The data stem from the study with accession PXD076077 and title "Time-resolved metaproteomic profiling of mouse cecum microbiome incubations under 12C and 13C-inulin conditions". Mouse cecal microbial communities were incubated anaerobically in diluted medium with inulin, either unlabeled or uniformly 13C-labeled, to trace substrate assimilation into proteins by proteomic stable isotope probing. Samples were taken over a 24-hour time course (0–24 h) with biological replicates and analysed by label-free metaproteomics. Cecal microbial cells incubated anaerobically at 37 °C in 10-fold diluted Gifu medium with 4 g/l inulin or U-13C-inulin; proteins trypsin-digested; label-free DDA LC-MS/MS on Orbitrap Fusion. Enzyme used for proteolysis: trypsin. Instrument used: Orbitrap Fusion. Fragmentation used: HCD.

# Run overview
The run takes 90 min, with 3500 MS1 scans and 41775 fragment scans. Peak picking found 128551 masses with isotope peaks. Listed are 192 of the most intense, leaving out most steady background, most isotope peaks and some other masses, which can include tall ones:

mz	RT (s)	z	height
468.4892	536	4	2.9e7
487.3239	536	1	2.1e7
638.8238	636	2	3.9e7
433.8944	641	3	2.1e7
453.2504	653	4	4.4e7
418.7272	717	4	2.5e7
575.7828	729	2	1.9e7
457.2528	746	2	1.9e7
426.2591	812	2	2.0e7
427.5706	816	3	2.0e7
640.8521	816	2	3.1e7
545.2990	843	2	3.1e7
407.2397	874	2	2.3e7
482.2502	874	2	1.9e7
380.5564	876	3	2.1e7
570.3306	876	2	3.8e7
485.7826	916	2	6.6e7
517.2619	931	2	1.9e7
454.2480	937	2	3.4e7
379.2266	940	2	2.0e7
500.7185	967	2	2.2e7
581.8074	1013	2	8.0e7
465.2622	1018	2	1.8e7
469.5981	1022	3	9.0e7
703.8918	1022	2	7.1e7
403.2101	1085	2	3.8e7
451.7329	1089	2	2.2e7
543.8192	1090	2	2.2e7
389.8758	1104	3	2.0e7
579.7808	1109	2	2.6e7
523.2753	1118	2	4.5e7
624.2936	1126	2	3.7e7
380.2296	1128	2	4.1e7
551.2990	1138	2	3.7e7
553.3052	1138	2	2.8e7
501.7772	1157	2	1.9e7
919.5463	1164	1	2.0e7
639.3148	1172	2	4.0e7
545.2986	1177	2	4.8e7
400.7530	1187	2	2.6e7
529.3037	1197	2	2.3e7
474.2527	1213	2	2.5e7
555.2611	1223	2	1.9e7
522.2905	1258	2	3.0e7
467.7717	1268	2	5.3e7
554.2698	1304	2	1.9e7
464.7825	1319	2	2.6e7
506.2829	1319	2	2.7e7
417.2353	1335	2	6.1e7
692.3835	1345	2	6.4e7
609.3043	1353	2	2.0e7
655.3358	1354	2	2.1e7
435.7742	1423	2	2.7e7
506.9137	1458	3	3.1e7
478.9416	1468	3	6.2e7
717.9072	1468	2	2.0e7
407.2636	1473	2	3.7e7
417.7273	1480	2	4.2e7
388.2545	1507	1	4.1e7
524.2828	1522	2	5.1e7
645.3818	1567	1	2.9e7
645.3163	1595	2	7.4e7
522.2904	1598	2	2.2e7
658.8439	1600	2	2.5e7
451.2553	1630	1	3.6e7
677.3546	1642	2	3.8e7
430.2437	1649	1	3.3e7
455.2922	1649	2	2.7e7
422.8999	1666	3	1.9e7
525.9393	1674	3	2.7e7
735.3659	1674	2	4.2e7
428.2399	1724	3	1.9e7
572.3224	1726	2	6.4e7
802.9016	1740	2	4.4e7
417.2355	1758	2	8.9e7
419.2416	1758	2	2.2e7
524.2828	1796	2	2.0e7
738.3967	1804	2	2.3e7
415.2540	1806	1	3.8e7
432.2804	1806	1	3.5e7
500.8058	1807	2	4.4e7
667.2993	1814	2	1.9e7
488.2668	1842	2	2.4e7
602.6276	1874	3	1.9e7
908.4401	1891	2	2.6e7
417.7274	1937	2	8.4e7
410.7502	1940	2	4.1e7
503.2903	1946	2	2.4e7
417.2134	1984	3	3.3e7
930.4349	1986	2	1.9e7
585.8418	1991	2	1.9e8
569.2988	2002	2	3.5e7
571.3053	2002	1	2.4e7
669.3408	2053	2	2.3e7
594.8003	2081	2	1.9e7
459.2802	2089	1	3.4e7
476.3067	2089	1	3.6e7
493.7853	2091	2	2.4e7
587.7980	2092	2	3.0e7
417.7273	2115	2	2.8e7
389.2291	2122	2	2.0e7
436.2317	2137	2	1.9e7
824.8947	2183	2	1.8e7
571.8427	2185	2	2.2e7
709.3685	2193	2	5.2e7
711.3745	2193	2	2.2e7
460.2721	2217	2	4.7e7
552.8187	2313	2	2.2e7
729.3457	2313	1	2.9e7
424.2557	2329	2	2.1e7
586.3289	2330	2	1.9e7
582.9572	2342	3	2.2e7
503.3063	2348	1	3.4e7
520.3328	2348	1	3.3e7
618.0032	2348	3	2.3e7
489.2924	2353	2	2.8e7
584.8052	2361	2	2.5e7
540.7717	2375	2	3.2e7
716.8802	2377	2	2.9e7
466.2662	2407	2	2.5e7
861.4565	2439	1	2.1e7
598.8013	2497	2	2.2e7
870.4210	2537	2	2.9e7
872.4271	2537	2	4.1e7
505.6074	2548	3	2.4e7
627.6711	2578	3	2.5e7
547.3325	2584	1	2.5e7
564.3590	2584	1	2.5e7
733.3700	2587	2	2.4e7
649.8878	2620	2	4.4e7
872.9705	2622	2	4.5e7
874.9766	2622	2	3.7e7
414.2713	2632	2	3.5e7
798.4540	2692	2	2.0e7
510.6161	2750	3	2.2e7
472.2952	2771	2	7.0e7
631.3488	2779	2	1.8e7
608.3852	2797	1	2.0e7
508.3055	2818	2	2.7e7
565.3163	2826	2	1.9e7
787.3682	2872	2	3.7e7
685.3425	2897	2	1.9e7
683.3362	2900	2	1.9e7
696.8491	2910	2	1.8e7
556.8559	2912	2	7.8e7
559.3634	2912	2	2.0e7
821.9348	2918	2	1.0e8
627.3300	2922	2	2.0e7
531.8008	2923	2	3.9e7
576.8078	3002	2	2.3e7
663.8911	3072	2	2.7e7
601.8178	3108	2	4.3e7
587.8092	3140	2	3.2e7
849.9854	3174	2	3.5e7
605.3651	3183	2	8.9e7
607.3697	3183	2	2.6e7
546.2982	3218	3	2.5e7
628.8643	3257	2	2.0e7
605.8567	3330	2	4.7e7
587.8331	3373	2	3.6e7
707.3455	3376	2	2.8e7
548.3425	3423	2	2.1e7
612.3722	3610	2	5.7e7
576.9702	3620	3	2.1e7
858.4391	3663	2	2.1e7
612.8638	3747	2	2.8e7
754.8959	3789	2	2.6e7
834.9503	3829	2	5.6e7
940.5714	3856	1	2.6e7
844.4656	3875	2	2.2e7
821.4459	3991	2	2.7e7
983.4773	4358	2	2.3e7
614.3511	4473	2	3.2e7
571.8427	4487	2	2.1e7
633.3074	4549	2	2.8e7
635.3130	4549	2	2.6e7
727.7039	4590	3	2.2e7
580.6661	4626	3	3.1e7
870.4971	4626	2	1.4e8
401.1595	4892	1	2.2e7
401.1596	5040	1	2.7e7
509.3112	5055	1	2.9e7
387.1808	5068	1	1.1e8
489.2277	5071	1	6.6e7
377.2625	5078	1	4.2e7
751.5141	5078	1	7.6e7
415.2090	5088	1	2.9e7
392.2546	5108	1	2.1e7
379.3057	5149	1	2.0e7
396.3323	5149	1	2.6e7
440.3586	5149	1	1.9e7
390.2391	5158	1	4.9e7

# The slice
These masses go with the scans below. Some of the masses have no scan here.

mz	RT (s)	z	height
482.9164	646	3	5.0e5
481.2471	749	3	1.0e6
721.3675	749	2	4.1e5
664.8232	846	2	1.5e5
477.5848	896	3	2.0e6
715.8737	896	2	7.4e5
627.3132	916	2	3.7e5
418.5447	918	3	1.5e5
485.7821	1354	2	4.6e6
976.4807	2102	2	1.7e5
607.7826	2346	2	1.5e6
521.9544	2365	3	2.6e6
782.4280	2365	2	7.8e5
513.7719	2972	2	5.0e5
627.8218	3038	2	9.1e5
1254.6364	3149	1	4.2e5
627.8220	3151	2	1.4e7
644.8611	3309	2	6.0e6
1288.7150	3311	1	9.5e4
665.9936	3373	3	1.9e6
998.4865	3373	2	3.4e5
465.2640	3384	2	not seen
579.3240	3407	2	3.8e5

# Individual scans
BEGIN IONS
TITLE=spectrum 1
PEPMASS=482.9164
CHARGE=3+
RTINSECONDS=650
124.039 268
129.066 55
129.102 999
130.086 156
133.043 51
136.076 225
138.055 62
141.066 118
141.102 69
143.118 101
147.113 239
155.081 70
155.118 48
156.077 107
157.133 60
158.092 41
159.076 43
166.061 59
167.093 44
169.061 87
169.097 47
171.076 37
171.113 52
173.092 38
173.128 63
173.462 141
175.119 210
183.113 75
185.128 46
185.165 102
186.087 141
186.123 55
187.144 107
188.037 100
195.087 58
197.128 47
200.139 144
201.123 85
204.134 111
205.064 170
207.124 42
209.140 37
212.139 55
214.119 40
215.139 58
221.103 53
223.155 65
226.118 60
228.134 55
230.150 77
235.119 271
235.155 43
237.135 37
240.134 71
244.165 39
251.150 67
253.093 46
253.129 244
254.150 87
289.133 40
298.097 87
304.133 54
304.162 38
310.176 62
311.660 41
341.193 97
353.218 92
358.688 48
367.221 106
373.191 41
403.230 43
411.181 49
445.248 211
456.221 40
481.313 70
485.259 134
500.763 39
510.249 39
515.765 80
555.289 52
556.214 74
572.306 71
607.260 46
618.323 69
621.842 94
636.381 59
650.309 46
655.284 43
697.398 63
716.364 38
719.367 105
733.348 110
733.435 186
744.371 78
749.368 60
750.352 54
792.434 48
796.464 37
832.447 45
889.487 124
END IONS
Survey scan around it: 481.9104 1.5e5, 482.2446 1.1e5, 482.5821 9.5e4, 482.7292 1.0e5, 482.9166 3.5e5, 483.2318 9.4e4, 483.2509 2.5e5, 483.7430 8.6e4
Fragment ions: 156.077 = y_1+ +H | 253.129 = y_2+ +P | 636.381 = y_6+ | 733.435 = y_7+ +P | 367.221 = y_7++ | 515.765 = y_9++ +C(+57.02)H | 572.306 = y_10++ +I | 621.842 = y_11++ +V | 205.064 = b_2+ +GM(+15.99) | 304.133 = b_3+ +V | 235.119 = y_2-H2O+ | 141.066 = b_2-CH4SO+ | 240.134 = b_3-CH4SO+ | 353.218 = b_4-CH4SO+ | 650.309 = b_6-CH4SO+ | 133.043 = immonium C(cam)
Best match: GM(+15.99)VIC(+57.02)HPGVVKPH
Confidence in the match: 0.90

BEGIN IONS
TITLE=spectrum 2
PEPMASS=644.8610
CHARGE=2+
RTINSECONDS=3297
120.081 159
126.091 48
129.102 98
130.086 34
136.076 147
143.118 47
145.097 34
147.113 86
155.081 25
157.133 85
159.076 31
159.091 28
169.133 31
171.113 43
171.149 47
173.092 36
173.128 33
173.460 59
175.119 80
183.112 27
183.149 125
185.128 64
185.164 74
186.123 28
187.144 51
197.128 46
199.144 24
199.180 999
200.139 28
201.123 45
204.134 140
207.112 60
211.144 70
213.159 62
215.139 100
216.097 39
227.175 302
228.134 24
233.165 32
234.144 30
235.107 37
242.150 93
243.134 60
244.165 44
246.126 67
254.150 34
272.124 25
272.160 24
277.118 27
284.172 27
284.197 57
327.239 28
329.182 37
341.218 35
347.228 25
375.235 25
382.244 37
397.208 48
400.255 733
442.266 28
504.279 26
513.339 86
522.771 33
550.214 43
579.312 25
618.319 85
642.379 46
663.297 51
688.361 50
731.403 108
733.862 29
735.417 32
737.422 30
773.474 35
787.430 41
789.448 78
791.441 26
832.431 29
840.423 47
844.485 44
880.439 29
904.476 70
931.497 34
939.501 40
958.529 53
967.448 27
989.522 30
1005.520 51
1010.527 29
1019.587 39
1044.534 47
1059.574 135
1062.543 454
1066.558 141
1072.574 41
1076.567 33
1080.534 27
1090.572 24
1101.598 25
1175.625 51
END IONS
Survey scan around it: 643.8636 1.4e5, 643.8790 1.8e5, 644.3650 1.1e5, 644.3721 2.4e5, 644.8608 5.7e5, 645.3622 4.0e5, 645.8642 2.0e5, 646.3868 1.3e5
Fragment ions: 147.113 = y_1+ +K | 204.134 = y_2+ +G | 400.255 = y_4+ +PV | 513.339 = y_5+ +I | 642.379 = y_6+ +E | 789.448 = y_7+ +F | 904.476 = y_8+ +D | 1005.520 = y_9+ +T | 1062.543 = y_10+ +G | 1175.625 = y_11+ +I | 227.175 = b_2+ +II | 284.197 = b_3+ +G | 129.102 = y_1-H2O+ | 130.086 = y_1-NH3+ | 186.123 = y_2-H2O+ | 382.244 = y_4-H2O+ | 1044.534 = y_10-H2O+ | 522.771 = y_10-H2O++ | 579.312 = y_11-H2O++ | 199.180 = a_2+ | 143.118 = int(IG-CO) | 159.076 = int(GT) | 169.133 = int(PV-CO) | 171.113 = int(IG) | 183.149 = int(IP-CO) | 197.128 = int(PV) | 211.144 = int(IP) | 215.139 = int(EI-CO) | 243.134 = int(EI) | 254.150 = int(PVG) | 272.160 = int(IGT) | 277.118 = int(FE) | 120.081 = immonium F
Best match: IIGTDFEIPVGK
Confidence in the match: 0.99

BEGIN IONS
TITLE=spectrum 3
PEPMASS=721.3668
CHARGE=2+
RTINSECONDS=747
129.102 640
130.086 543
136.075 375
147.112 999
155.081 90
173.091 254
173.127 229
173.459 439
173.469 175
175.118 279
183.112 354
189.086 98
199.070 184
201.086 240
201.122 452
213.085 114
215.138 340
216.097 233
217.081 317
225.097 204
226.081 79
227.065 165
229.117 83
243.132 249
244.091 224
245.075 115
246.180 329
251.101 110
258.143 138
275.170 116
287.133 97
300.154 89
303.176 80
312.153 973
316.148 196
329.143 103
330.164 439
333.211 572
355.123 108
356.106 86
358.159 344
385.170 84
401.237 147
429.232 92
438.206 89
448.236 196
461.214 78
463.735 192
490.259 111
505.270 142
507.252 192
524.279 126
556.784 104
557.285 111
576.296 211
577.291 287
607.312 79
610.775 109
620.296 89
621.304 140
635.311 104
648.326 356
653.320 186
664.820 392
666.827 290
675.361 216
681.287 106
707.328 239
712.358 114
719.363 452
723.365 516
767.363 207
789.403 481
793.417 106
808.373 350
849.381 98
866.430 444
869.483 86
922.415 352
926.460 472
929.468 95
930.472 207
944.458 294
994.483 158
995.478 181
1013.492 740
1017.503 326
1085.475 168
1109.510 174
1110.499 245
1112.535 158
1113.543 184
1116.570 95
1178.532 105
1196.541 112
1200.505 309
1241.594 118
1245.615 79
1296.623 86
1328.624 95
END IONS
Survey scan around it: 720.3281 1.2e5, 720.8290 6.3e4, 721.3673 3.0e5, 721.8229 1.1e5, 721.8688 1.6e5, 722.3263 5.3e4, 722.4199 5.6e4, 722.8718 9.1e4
Fragment ions: 147.112 = y_1+ +K | 246.180 = y_2+ +V | 333.211 = y_3+ +S | 448.236 = y_4+ +D | 576.296 = y_5+ +Q | 675.361 = y_6+ +V | 789.403 = y_7+ +N | 926.460 = y_8+ +H | 463.735 = y_8++ | 1013.492 = y_9+ +S | 507.252 = y_9++ | 556.784 = y_10++ +V | 1241.594 = y_11+ +E | 621.304 = y_11++ | 1328.624 = y_12+ +S | 664.820 = y_12++ | 201.122 = b_2+ +IS | 330.164 = b_3+ +E | 429.232 = b_4+ +V | 653.320 = b_6+ +SH | 767.363 = b_7+ +N | 866.430 = b_8+ +V | 994.483 = b_9+ +Q | 1109.510 = b_10+ +D | 1196.541 = b_11+ +S | 129.102 = y_1-H2O+ | 130.086 = y_1-NH3+ | 995.478 = y_9-H2O+ | 183.112 = b_2-H2O+ | 312.153 = b_3-H2O+ | 635.311 = b_6-H2O+ | 1178.532 = b_11-H2O+ | 173.127 = a_2+ | 401.237 = a_4+ | 712.358 = prec-H2O++ | 189.086 = int(SE-CO) | 199.070 = int(SE-H2O) | 216.097 = int(QD-CO) | 217.081 = int(SE) | 225.097 = int(SH) | 229.117 = int(EV) | 244.091 = int(QD) | 316.148 = int(SEV) | 438.206 = int(VSHN) | 557.285 = y_10++ isotope
Best match: ISEVSHNVQDSVK
Confidence in the match: 0.99

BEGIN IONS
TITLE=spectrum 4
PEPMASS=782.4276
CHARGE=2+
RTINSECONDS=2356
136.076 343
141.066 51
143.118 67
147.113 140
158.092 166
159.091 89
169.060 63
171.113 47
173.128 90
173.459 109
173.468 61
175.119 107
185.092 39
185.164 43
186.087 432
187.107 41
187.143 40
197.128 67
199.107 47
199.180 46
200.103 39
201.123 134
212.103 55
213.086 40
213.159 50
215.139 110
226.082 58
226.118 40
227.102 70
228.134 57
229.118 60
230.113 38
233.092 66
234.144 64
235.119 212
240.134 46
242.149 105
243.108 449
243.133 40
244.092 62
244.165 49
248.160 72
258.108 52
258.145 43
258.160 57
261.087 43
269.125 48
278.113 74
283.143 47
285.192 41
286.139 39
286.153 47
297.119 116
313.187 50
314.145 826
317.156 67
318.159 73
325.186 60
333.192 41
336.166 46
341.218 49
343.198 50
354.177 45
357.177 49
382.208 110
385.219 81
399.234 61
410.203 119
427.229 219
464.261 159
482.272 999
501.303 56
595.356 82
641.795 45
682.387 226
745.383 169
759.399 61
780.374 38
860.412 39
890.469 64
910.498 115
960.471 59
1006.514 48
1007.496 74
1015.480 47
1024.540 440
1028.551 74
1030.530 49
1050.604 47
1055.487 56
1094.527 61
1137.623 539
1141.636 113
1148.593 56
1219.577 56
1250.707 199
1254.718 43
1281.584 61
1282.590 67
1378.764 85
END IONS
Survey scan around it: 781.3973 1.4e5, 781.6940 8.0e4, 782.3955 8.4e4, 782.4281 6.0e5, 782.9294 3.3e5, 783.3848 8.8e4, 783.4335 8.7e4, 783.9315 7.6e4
Fragment ions: 147.113 = y_1+ +K | 248.160 = y_2+ +T | 385.219 = y_3+ +H | 482.272 = y_4+ +P | 595.356 = y_5+ +L | 682.387 = y_6+ +S | 910.498 = y_8+ +EV | 1024.540 = y_9+ +N | 1137.623 = y_10+ +I | 1250.707 = y_11+ +I | 1378.764 = y_13+ +GA | 186.087 = b_2+ +NA | 243.108 = b_3+ +G | 314.145 = b_4+ +A | 427.229 = b_5+ +I | 464.261 = y_4-H2O+ | 169.060 = b_2-NH3+ | 226.082 = b_3-NH3+ | 297.119 = b_4-NH3+ | 410.203 = b_5-NH3+ | 158.092 = a_2+ | 286.153 = a_4+ | 399.234 = a_5+ | 173.128 = int(SL-CO) | 187.107 = int(VS) | 200.103 = int(AGA) | 201.123 = int(SL) | 228.134 = int(IN) | 229.118 = int(EV) | 235.119 = int(PH) | 242.149 = int(GAI) | 244.092 = int(NE) | 313.187 = int(AGAI) | 336.166 = int(PHT) | 341.218 = int(IIN) | 357.177 = int(INE)
Best match: NAGAIINEVSLPHTK
Confidence in the match: 0.99

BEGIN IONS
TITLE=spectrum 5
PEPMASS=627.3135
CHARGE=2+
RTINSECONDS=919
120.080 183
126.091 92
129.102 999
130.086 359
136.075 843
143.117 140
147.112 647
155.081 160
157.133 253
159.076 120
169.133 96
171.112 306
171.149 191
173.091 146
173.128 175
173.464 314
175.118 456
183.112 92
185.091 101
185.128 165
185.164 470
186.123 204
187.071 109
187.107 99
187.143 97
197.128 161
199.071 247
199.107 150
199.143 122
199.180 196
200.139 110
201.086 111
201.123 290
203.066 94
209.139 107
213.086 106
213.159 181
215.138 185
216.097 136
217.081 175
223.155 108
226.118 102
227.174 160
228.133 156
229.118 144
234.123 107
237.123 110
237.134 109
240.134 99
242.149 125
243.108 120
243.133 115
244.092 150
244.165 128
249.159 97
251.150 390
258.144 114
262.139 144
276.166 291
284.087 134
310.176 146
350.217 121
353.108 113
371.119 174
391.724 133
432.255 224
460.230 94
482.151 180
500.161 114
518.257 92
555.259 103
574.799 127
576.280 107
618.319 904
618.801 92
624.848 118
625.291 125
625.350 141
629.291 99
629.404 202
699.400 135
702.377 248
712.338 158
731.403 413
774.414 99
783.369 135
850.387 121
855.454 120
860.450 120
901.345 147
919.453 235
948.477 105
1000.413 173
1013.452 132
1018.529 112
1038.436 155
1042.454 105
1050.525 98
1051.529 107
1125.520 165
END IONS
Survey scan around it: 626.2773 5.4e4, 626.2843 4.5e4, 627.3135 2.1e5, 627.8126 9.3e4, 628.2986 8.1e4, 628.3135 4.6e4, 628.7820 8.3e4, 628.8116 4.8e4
Fragment ions: 147.112 = y_1+ +K | 310.176 = y_2+ +Y | 555.259 = y_4+ +MN | 783.369 = y_6+ +VE | 1125.520 = y_10+ | 186.123 = b_2+ +KG | 129.102 = y_1-H2O+ | 130.086 = y_1-NH3+ | 618.801 = prec-NH3++ | 136.075 = immonium Y
Best match: KGDAVVEMNYK
Confidence in the match: 0.99

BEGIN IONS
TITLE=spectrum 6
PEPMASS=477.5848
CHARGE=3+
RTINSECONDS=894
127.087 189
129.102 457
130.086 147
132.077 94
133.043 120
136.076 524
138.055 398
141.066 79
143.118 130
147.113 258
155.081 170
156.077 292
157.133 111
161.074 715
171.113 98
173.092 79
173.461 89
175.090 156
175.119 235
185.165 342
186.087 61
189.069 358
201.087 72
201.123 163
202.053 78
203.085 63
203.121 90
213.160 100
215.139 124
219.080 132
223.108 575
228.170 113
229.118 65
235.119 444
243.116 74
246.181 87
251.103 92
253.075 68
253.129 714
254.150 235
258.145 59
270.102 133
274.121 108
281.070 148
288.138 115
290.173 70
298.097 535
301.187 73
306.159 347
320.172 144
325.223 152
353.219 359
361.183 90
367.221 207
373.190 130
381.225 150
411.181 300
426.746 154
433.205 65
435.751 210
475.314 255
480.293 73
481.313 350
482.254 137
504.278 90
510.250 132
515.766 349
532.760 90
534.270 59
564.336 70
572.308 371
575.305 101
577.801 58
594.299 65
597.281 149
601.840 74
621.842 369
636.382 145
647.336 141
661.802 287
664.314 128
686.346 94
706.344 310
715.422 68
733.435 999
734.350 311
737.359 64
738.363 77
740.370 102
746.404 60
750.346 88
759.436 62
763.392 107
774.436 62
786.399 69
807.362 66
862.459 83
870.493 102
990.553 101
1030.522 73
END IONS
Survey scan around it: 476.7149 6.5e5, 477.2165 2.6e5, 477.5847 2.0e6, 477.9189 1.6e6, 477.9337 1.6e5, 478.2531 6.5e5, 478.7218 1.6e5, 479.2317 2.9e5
Compared with scan 1, the neutral mass is about 15.99 Da lighter. The peaks in common include that scan's y_1+, y_2+, y_6+, y_7+, y_7++, y_9++, y_10++ and y_11++. Moved by the same mass: that scan's b_2+ to 189.069, b_3+ to 288.138.
Fragment ions: 156.077 = y_1+ +H | 253.129 = y_2+ +P | 381.225 = y_3+ +K | 480.293 = y_4+ +V | 636.382 = y_6+ +GV | 733.435 = y_7+ +P | 367.221 = y_7++ | 870.493 = y_8+ +H | 435.751 = y_8++ | 1030.522 = y_9+ +C(+57.02) | 515.766 = y_9++ | 572.308 = y_10++ +I | 621.842 = y_11++ +V | 189.069 = b_2+ +GM | 288.138 = b_3+ +V | 235.119 = y_2-H2O+ | 161.074 = a_2+ | 254.150 = int(PGV) | 325.223 = int(VKP) | 353.219 = int(PGVV) | 373.190 = int(VIC(+57.02)) | 411.181 = int(IC(+57.02)H) | 481.313 = int(PGVVK) | 510.250 = int(VIC(+57.02)H) | 133.043 = immonium C(cam)
Best match: GMVIC(+57.02)HPGVVKPH
Confidence in the match: 0.99

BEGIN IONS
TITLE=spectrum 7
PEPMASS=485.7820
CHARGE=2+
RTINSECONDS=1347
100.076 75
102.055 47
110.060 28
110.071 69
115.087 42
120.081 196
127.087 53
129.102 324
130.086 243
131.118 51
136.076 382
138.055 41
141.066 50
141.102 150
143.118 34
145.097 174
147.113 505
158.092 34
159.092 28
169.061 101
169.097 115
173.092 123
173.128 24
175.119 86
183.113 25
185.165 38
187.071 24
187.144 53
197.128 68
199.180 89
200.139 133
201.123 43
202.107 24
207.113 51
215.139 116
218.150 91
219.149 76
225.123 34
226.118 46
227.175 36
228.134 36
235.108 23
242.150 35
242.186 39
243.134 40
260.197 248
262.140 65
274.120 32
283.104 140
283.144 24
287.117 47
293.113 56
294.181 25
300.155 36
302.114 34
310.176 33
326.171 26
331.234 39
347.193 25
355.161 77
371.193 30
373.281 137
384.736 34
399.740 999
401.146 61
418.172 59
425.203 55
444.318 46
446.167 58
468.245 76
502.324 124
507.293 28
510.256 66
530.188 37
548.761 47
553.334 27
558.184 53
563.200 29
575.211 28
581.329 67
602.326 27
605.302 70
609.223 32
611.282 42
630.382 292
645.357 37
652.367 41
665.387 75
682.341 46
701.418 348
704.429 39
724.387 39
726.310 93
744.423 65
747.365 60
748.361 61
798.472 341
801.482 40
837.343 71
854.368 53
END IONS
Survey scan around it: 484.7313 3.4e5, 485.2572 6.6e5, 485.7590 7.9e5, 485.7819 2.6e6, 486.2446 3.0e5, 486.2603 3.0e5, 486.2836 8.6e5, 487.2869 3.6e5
Fragment ions: 147.113 = y_1+ +K | 218.150 = y_2+ +A | 331.234 = y_3+ +L | 444.318 = y_4+ +L | 630.382 = y_6+ +GE | 701.418 = y_7+ +A | 798.472 = y_8+ +P | 399.740 = y_8++ | 173.092 = b_2+ +AT | 129.102 = y_1-H2O+ | 130.086 = y_1-NH3+ | 200.139 = y_2-H2O+ | 201.123 = y_2-NH3+ | 145.097 = a_2+ | 242.150 = a_3+ | 226.118 = int(PAG) | 300.155 = int(GEL) | 355.161 = int(PAGE) | 371.193 = int(AGEL) | 468.245 = int(PAGEL) | 581.329 = int(PAGELL) | 102.055 = immonium E
Best match: ATPAGELLAK
Confidence in the match: 0.95

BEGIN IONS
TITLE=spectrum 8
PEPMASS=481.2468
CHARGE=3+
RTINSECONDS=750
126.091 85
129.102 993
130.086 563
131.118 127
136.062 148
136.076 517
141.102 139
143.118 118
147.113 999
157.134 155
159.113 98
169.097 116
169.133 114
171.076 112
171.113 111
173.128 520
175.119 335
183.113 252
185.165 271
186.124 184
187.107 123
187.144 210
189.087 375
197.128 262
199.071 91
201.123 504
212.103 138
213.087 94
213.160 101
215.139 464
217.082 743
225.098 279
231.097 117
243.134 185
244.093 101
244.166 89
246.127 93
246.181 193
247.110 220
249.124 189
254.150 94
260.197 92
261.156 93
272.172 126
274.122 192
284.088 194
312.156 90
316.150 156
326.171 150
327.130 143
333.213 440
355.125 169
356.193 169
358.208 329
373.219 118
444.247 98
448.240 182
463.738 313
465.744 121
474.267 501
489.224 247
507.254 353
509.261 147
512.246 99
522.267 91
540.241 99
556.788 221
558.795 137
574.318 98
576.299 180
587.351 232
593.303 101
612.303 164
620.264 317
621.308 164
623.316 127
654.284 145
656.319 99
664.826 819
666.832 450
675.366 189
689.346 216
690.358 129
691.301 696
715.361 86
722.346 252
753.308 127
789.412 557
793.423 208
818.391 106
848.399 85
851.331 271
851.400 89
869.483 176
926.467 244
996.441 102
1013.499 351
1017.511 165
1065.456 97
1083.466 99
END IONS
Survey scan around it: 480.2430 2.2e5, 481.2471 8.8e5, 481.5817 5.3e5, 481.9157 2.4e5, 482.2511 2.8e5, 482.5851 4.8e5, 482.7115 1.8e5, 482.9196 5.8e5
Same neutral mass as scan 3, in a different charge state and at about the same time. Recurring here: scan 3's y_7+, y_8+, y_8++, y_9+, y_9++, y_10++, y_11++ and y_12++.
Fragment ions: 147.113 = y_1+ +K | 246.181 = y_2+ +V | 333.213 = y_3+ +S | 448.240 = y_4+ +D | 576.299 = y_5+ +Q | 675.366 = y_6+ +V | 789.412 = y_7+ +N | 926.467 = y_8+ +H | 463.738 = y_8++ | 1013.499 = y_9+ +S | 507.254 = y_9++ | 556.788 = y_10++ +V | 621.308 = y_11++ +E | 664.826 = y_12++ +S | 201.123 = b_2+ +IS | 129.102 = y_1-H2O+ | 130.086 = y_1-NH3+ | 612.303 = y_11-H2O++ | 183.113 = b_2-H2O+ | 312.156 = b_3-H2O+ | 173.128 = a_2+ | 316.150 = int(SEV)
Best match: ISEVSHNVQDSVK
Confidence in the match: 0.99

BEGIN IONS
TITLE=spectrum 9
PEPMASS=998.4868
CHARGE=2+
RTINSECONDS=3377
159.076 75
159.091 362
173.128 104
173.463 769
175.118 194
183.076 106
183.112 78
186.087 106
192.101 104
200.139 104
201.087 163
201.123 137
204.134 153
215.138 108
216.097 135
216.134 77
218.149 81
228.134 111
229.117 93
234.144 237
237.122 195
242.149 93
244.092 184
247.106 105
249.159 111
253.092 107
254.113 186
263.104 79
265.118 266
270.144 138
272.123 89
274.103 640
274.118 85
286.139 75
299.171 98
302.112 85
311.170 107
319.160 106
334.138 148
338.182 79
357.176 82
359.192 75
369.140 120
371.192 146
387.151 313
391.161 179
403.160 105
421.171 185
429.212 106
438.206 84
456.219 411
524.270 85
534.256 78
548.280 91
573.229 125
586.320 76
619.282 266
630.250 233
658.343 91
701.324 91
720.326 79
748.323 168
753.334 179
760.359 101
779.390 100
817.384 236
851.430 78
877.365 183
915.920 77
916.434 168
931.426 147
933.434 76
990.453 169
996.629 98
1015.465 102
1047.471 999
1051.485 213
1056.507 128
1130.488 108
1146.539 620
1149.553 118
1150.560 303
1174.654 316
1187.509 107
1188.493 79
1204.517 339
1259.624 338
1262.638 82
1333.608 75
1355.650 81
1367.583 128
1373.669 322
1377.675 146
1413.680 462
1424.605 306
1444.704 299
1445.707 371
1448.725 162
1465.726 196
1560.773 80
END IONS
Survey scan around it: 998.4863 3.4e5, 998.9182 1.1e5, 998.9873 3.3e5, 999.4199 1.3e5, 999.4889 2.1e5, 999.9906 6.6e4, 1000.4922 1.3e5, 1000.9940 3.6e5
Fragment ions: 204.134 = y_2+ +GK | 319.160 = y_3+ +D | 456.219 = y_4+ +H | 619.282 = y_5+ +Y | 748.323 = y_6+ +E | 877.365 = y_7+ +E | 990.453 = y_8+ +L | 1047.471 = y_9+ +G | 1146.539 = y_10+ +V | 1259.624 = y_11+ +L | 1373.669 = y_12+ +N | 1444.704 = y_13+ +A | 779.390 = y_14++ +L | 265.118 = b_2+ +YT | 1377.675 = b_13+ | 438.206 = y_4-H2O+ | 1355.650 = y_12-H2O+ | 247.106 = b_2-H2O+ | 334.138 = b_3-H2O+ | 421.171 = b_4-H2O+ | 534.256 = b_5-H2O+ | 916.434 = b_17-H2O++ | 237.122 = a_2+ | 299.171 = int(LAN) | 359.192 = int(SSLA) | 1445.707 = y_13+ isotope
Best match: YTSSLANLVGLEEYHDGK
Confidence in the match: 0.99

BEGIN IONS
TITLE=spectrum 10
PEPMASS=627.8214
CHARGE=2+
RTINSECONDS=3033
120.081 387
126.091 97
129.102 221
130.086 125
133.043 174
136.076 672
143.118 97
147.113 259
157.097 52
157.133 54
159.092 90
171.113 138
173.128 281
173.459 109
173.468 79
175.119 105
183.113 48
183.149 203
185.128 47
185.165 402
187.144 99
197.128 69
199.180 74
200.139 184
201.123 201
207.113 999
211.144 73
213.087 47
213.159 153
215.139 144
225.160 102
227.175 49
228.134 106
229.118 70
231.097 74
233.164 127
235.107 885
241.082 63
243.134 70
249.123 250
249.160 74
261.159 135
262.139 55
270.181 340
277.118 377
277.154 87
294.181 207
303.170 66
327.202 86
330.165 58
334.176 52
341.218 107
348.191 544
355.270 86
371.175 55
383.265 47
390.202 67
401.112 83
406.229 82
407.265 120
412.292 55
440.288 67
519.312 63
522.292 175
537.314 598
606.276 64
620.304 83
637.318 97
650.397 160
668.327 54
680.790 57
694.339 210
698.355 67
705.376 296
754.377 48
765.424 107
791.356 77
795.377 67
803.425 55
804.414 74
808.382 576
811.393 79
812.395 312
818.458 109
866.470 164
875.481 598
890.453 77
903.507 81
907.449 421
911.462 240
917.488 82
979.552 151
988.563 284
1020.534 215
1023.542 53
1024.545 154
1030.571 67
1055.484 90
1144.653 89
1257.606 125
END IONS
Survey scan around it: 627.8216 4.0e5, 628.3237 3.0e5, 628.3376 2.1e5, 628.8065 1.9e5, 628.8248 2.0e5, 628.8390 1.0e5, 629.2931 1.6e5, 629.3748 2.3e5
Fragment ions: 147.113 = y_1+ +K | 294.181 = y_2+ +F | 407.265 = y_3+ +I | 522.292 = y_4+ +D | 637.318 = y_5+ +N(+0.98) | 694.339 = y_6+ +G | 808.382 = y_7+ +N | 907.449 = y_8+ +V | 1020.534 = y_9+ +L | 235.107 = b_2+ +AY | 348.191 = b_3+ +L | 129.102 = y_1-H2O+ | 130.086 = y_1-NH3+ | 277.154 = y_2-NH3+ | 791.356 = y_7-NH3+ | 207.113 = a_2+ | 327.202 = int(LVN) | 120.081 = immonium F | 136.076 = immonium Y
Best match: AYLVNGN(+0.98)DIFK
Confidence in the match: 0.99

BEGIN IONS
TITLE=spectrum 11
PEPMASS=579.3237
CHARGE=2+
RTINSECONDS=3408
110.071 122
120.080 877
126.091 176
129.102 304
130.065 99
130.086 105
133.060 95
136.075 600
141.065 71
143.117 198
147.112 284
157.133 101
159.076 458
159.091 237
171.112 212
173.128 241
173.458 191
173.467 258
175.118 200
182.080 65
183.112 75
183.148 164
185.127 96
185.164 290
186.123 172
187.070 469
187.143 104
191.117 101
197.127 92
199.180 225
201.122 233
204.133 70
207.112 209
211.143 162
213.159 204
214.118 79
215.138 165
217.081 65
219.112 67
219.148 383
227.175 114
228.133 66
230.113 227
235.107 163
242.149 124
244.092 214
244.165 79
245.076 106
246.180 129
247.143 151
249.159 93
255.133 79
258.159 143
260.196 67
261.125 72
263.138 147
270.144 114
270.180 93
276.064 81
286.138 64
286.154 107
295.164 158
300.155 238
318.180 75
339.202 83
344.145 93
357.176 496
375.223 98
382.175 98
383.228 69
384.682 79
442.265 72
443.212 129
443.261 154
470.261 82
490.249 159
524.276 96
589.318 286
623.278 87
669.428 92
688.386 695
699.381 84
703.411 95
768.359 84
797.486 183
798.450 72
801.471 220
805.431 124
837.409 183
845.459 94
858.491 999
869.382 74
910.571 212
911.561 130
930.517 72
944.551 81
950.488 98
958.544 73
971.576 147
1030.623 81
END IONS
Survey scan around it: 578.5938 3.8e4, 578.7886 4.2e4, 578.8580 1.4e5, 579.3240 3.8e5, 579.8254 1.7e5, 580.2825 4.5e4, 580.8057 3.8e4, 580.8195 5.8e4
Fragment ions: 147.112 = y_1+ +K | 246.180 = y_2+ +V | 375.223 = y_3+ +E | 490.249 = y_4+ +D | 589.318 = y_5+ +V | 295.164 = y_5++ | 688.386 = y_6+ +V | 801.471 = y_7+ +I | 858.491 = y_8+ +G | 971.576 = y_9+ +L | 187.070 = b_2+ +DA | 300.155 = b_3+ +L | 357.176 = b_4+ +G | 470.261 = b_5+ +I | 129.102 = y_1-H2O+ | 130.086 = y_1-NH3+ | 286.154 = y_5-H2O++ | 159.076 = a_2+ | 442.265 = a_5+ | 242.149 = int(ALG) | 270.180 = int(GIV) | 344.145 = int(VDE) | 443.212 = int(VVDE)
Best match: DALGIVVDEVK
Confidence in the match: 0.99

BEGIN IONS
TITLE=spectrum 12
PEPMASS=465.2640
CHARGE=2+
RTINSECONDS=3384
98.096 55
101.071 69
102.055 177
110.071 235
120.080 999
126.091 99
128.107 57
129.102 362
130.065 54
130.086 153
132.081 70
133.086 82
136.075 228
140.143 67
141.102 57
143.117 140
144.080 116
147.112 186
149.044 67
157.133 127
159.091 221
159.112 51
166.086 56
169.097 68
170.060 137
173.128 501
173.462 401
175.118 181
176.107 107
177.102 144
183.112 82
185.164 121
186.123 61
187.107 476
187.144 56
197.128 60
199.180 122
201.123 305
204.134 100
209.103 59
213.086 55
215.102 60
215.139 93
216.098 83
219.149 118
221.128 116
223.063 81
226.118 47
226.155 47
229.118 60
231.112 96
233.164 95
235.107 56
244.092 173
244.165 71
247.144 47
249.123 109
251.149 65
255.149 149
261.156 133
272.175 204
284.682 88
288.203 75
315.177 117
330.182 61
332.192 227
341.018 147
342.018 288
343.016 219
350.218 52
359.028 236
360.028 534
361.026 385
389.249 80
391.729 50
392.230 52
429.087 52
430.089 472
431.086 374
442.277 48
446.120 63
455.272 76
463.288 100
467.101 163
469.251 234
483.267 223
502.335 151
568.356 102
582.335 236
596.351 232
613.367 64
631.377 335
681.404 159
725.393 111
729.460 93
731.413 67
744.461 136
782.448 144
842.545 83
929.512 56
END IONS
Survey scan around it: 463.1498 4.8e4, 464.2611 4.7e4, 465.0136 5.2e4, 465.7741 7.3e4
Fragment ions: 147.112 = y_1+ +K | 204.134 = y_2+ +G | 261.156 = y_3+ +G | 332.192 = y_4+ +A | 469.251 = y_5+ +H | 582.335 = y_6+ +L | 681.404 = y_7+ +V | 782.448 = y_8+ +T | 391.729 = y_8++ | 249.123 = b_2+ +FT | 129.102 = y_1-H2O+ | 130.086 = y_1-NH3+ | 186.123 = y_2-H2O+ | 187.107 = y_2-NH3+ | 231.112 = b_2-H2O+ | 330.182 = b_3-H2O+ | 221.128 = a_2+ | 350.218 = int(VLH) | 110.071 = immonium H | 120.080 = immonium F
Best match: FTVLHAGGK
Confidence in the match: 0.99

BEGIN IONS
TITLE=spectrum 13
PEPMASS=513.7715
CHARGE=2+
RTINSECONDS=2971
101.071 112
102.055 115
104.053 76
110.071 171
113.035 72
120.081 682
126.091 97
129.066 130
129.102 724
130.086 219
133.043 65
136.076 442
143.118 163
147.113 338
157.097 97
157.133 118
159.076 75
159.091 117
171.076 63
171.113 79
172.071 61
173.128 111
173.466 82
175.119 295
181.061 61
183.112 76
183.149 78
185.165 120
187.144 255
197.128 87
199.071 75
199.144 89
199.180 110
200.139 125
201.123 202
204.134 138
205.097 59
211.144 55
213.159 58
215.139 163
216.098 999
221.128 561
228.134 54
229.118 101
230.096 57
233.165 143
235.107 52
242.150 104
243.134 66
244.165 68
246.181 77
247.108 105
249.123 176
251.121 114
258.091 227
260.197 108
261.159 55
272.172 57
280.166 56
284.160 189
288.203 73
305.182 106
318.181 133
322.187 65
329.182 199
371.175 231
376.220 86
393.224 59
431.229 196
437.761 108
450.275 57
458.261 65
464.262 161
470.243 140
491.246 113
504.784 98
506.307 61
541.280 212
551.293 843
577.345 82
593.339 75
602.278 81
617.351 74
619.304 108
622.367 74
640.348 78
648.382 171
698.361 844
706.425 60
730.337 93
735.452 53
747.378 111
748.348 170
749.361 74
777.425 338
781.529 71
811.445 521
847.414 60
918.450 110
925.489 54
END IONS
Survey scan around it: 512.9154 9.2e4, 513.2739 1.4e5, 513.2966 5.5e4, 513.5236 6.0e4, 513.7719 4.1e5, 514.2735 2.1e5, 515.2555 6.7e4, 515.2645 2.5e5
Fragment ions: 175.119 = y_1+ +R | 322.187 = y_2+ +F | 393.224 = y_3+ +A | 464.262 = y_4+ +A | 551.293 = y_5+ +S | 698.361 = y_6+ +F | 811.445 = y_7+ +L | 925.489 = y_8+ +N | 216.098 = b_2+ +TN | 329.182 = b_3+ +L | 199.071 = b_2-NH3+ | 120.081 = immonium F
Best match: TNLFSAAFR
Confidence in the match: 0.99

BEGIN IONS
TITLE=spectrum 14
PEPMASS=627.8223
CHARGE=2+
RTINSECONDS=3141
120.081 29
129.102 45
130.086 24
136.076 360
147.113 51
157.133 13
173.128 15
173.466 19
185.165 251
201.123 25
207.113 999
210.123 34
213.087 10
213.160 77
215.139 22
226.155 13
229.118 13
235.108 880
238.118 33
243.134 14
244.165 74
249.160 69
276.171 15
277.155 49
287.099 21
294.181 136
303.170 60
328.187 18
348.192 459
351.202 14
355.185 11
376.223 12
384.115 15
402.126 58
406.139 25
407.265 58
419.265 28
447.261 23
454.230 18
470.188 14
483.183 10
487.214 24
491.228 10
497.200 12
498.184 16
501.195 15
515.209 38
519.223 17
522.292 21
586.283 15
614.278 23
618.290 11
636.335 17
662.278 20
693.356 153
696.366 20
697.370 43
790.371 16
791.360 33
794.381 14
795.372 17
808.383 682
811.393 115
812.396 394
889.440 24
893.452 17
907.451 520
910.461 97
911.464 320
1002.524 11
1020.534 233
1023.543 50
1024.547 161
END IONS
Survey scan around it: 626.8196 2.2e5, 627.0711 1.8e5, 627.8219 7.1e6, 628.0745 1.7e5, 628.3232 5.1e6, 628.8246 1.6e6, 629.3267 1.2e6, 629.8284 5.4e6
Same precursor as scan 10, but 2 min later. A modification may sit on another residue here, which would move the fragments between the two sites. Shared peaks include that scan's b_3+, y_1+, y_2+, y_3+, y_4+, y_7+, y_8+ and y_9+.
Fragment ions: 147.113 = y_1+ +K | 294.181 = y_2+ +F | 407.265 = y_3+ +I | 522.292 = y_4+ +D | 636.335 = y_5+ +N | 693.356 = y_6+ +G | 808.383 = y_7+ +N(+0.98) | 907.451 = y_8+ +V | 454.230 = y_8++ | 1020.534 = y_9+ +L | 235.108 = b_2+ +AY | 348.192 = b_3+ +L | 447.261 = b_4+ +V | 129.102 = y_1-H2O+ | 130.086 = y_1-NH3+ | 276.171 = y_2-H2O+ | 277.155 = y_2-NH3+ | 790.371 = y_7-H2O+ | 791.360 = y_7-NH3+ | 889.440 = y_8-H2O+ | 1002.524 = y_9-H2O+ | 207.113 = a_2+ | 419.265 = a_4+ | 185.165 = int(LV-CO) | 201.123 = int(DI-CO) | 213.160 = int(LV) | 229.118 = int(DI) | 287.099 = int(N(+0.98)GN) | 328.187 = int(LVN(+0.98)) | 376.223 = int(YLV) | 402.126 = int(N(+0.98)GND) | 120.081 = immonium F | 136.076 = immonium Y
Best match: AYLVN(+0.98)GNDIFK
Confidence in the match: 0.99

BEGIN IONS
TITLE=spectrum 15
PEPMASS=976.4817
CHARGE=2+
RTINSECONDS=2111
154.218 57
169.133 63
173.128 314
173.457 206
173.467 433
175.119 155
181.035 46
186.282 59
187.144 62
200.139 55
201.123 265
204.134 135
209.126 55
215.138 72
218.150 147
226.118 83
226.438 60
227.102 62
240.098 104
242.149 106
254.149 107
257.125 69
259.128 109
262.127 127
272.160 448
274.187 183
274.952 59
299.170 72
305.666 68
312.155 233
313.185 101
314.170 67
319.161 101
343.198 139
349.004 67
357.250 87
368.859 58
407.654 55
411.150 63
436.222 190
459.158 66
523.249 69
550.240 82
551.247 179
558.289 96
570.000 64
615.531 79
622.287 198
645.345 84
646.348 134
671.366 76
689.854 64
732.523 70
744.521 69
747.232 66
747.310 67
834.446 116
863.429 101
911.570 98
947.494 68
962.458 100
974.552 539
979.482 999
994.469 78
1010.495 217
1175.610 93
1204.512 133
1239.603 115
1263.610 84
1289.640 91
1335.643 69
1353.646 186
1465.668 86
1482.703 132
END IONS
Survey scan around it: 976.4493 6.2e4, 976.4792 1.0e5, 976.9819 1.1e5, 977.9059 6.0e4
Fragment ions: 175.119 = y_1+ +R | 962.458 = y_8+ | 1335.643 = y_11+ +EMI | 242.149 = b_2+ +IQ | 313.185 = b_3+ +A | 1175.610 = b_10+ | 1289.640 = b_11+ +N
Best match: IQAM(+15.99)REMIVSNTEEQR picked at isotope +1
Confidence in the match: 0.30
Competing matches: IQAMREM(+15.99)IVSNTEEQR picked at isotope +1 (0.15); something else (0.55)

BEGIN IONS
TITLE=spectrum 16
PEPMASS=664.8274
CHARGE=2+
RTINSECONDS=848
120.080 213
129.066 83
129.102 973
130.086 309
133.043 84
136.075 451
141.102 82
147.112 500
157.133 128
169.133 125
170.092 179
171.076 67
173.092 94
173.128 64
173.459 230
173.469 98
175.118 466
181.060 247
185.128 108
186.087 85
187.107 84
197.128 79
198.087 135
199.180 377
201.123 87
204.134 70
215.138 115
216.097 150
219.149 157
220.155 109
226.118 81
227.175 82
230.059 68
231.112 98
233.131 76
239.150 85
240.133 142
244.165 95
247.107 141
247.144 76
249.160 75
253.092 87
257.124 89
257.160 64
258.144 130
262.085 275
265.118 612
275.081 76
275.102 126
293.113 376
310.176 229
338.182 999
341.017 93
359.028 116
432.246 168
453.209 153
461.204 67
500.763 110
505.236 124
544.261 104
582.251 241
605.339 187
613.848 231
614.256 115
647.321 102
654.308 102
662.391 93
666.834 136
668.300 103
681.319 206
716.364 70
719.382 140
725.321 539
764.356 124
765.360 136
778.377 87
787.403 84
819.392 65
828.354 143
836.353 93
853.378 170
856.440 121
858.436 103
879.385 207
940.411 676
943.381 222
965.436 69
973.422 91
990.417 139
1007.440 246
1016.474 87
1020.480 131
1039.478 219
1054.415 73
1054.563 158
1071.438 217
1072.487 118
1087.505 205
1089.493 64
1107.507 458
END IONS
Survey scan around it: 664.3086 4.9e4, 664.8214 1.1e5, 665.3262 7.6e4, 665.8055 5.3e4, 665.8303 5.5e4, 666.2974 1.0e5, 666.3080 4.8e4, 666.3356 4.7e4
Fragment ions: 147.112 = y_1+ +K | 310.176 = y_2+ +Y | 654.308 = y_6+ | 973.422 = y_9+ +DGF | 1072.487 = y_10+ +V | 257.160 = b_2+ +KQ | 819.392 = b_8+ | 129.102 = y_1-H2O+ | 130.086 = y_1-NH3+ | 239.150 = b_2-H2O+ | 240.133 = b_2-NH3+ | 120.080 = immonium F | 136.075 = immonium Y
Best match: KQVDGFSGAEYK
Confidence in the match: 0.99

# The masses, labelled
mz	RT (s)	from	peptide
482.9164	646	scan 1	GM(+15.99)VIC(+57.02)HPGVVKPH
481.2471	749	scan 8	ISEVSHNVQDSVK
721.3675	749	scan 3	ISEVSHNVQDSVK
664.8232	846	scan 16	KQVDGFSGAEYK
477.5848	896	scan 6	GMVIC(+57.02)HPGVVKPH
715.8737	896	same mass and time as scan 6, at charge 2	GMVIC(+57.02)HPGVVKPH
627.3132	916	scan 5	KGDAVVEMNYK
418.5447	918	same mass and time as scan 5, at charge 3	KGDAVVEMNYK
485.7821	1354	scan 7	ATPAGELLAK
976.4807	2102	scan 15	IQAM(+15.99)REMIVSNTEEQR picked at isotope +1 (only a guess)
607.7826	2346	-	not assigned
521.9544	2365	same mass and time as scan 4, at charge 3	NAGAIINEVSLPHTK
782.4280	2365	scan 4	NAGAIINEVSLPHTK
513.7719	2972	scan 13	TNLFSAAFR
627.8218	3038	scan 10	AYLVNGN(+0.98)DIFK
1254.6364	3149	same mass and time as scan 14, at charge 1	AYLVN(+0.98)GNDIFK
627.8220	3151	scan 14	AYLVN(+0.98)GNDIFK
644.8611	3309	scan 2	IIGTDFEIPVGK
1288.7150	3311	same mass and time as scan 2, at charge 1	IIGTDFEIPVGK
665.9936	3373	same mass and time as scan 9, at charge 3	YTSSLANLVGLEEYHDGK
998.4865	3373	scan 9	YTSSLANLVGLEEYHDGK
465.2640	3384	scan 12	FTVLHAGGK
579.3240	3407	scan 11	DALGIVVDEVK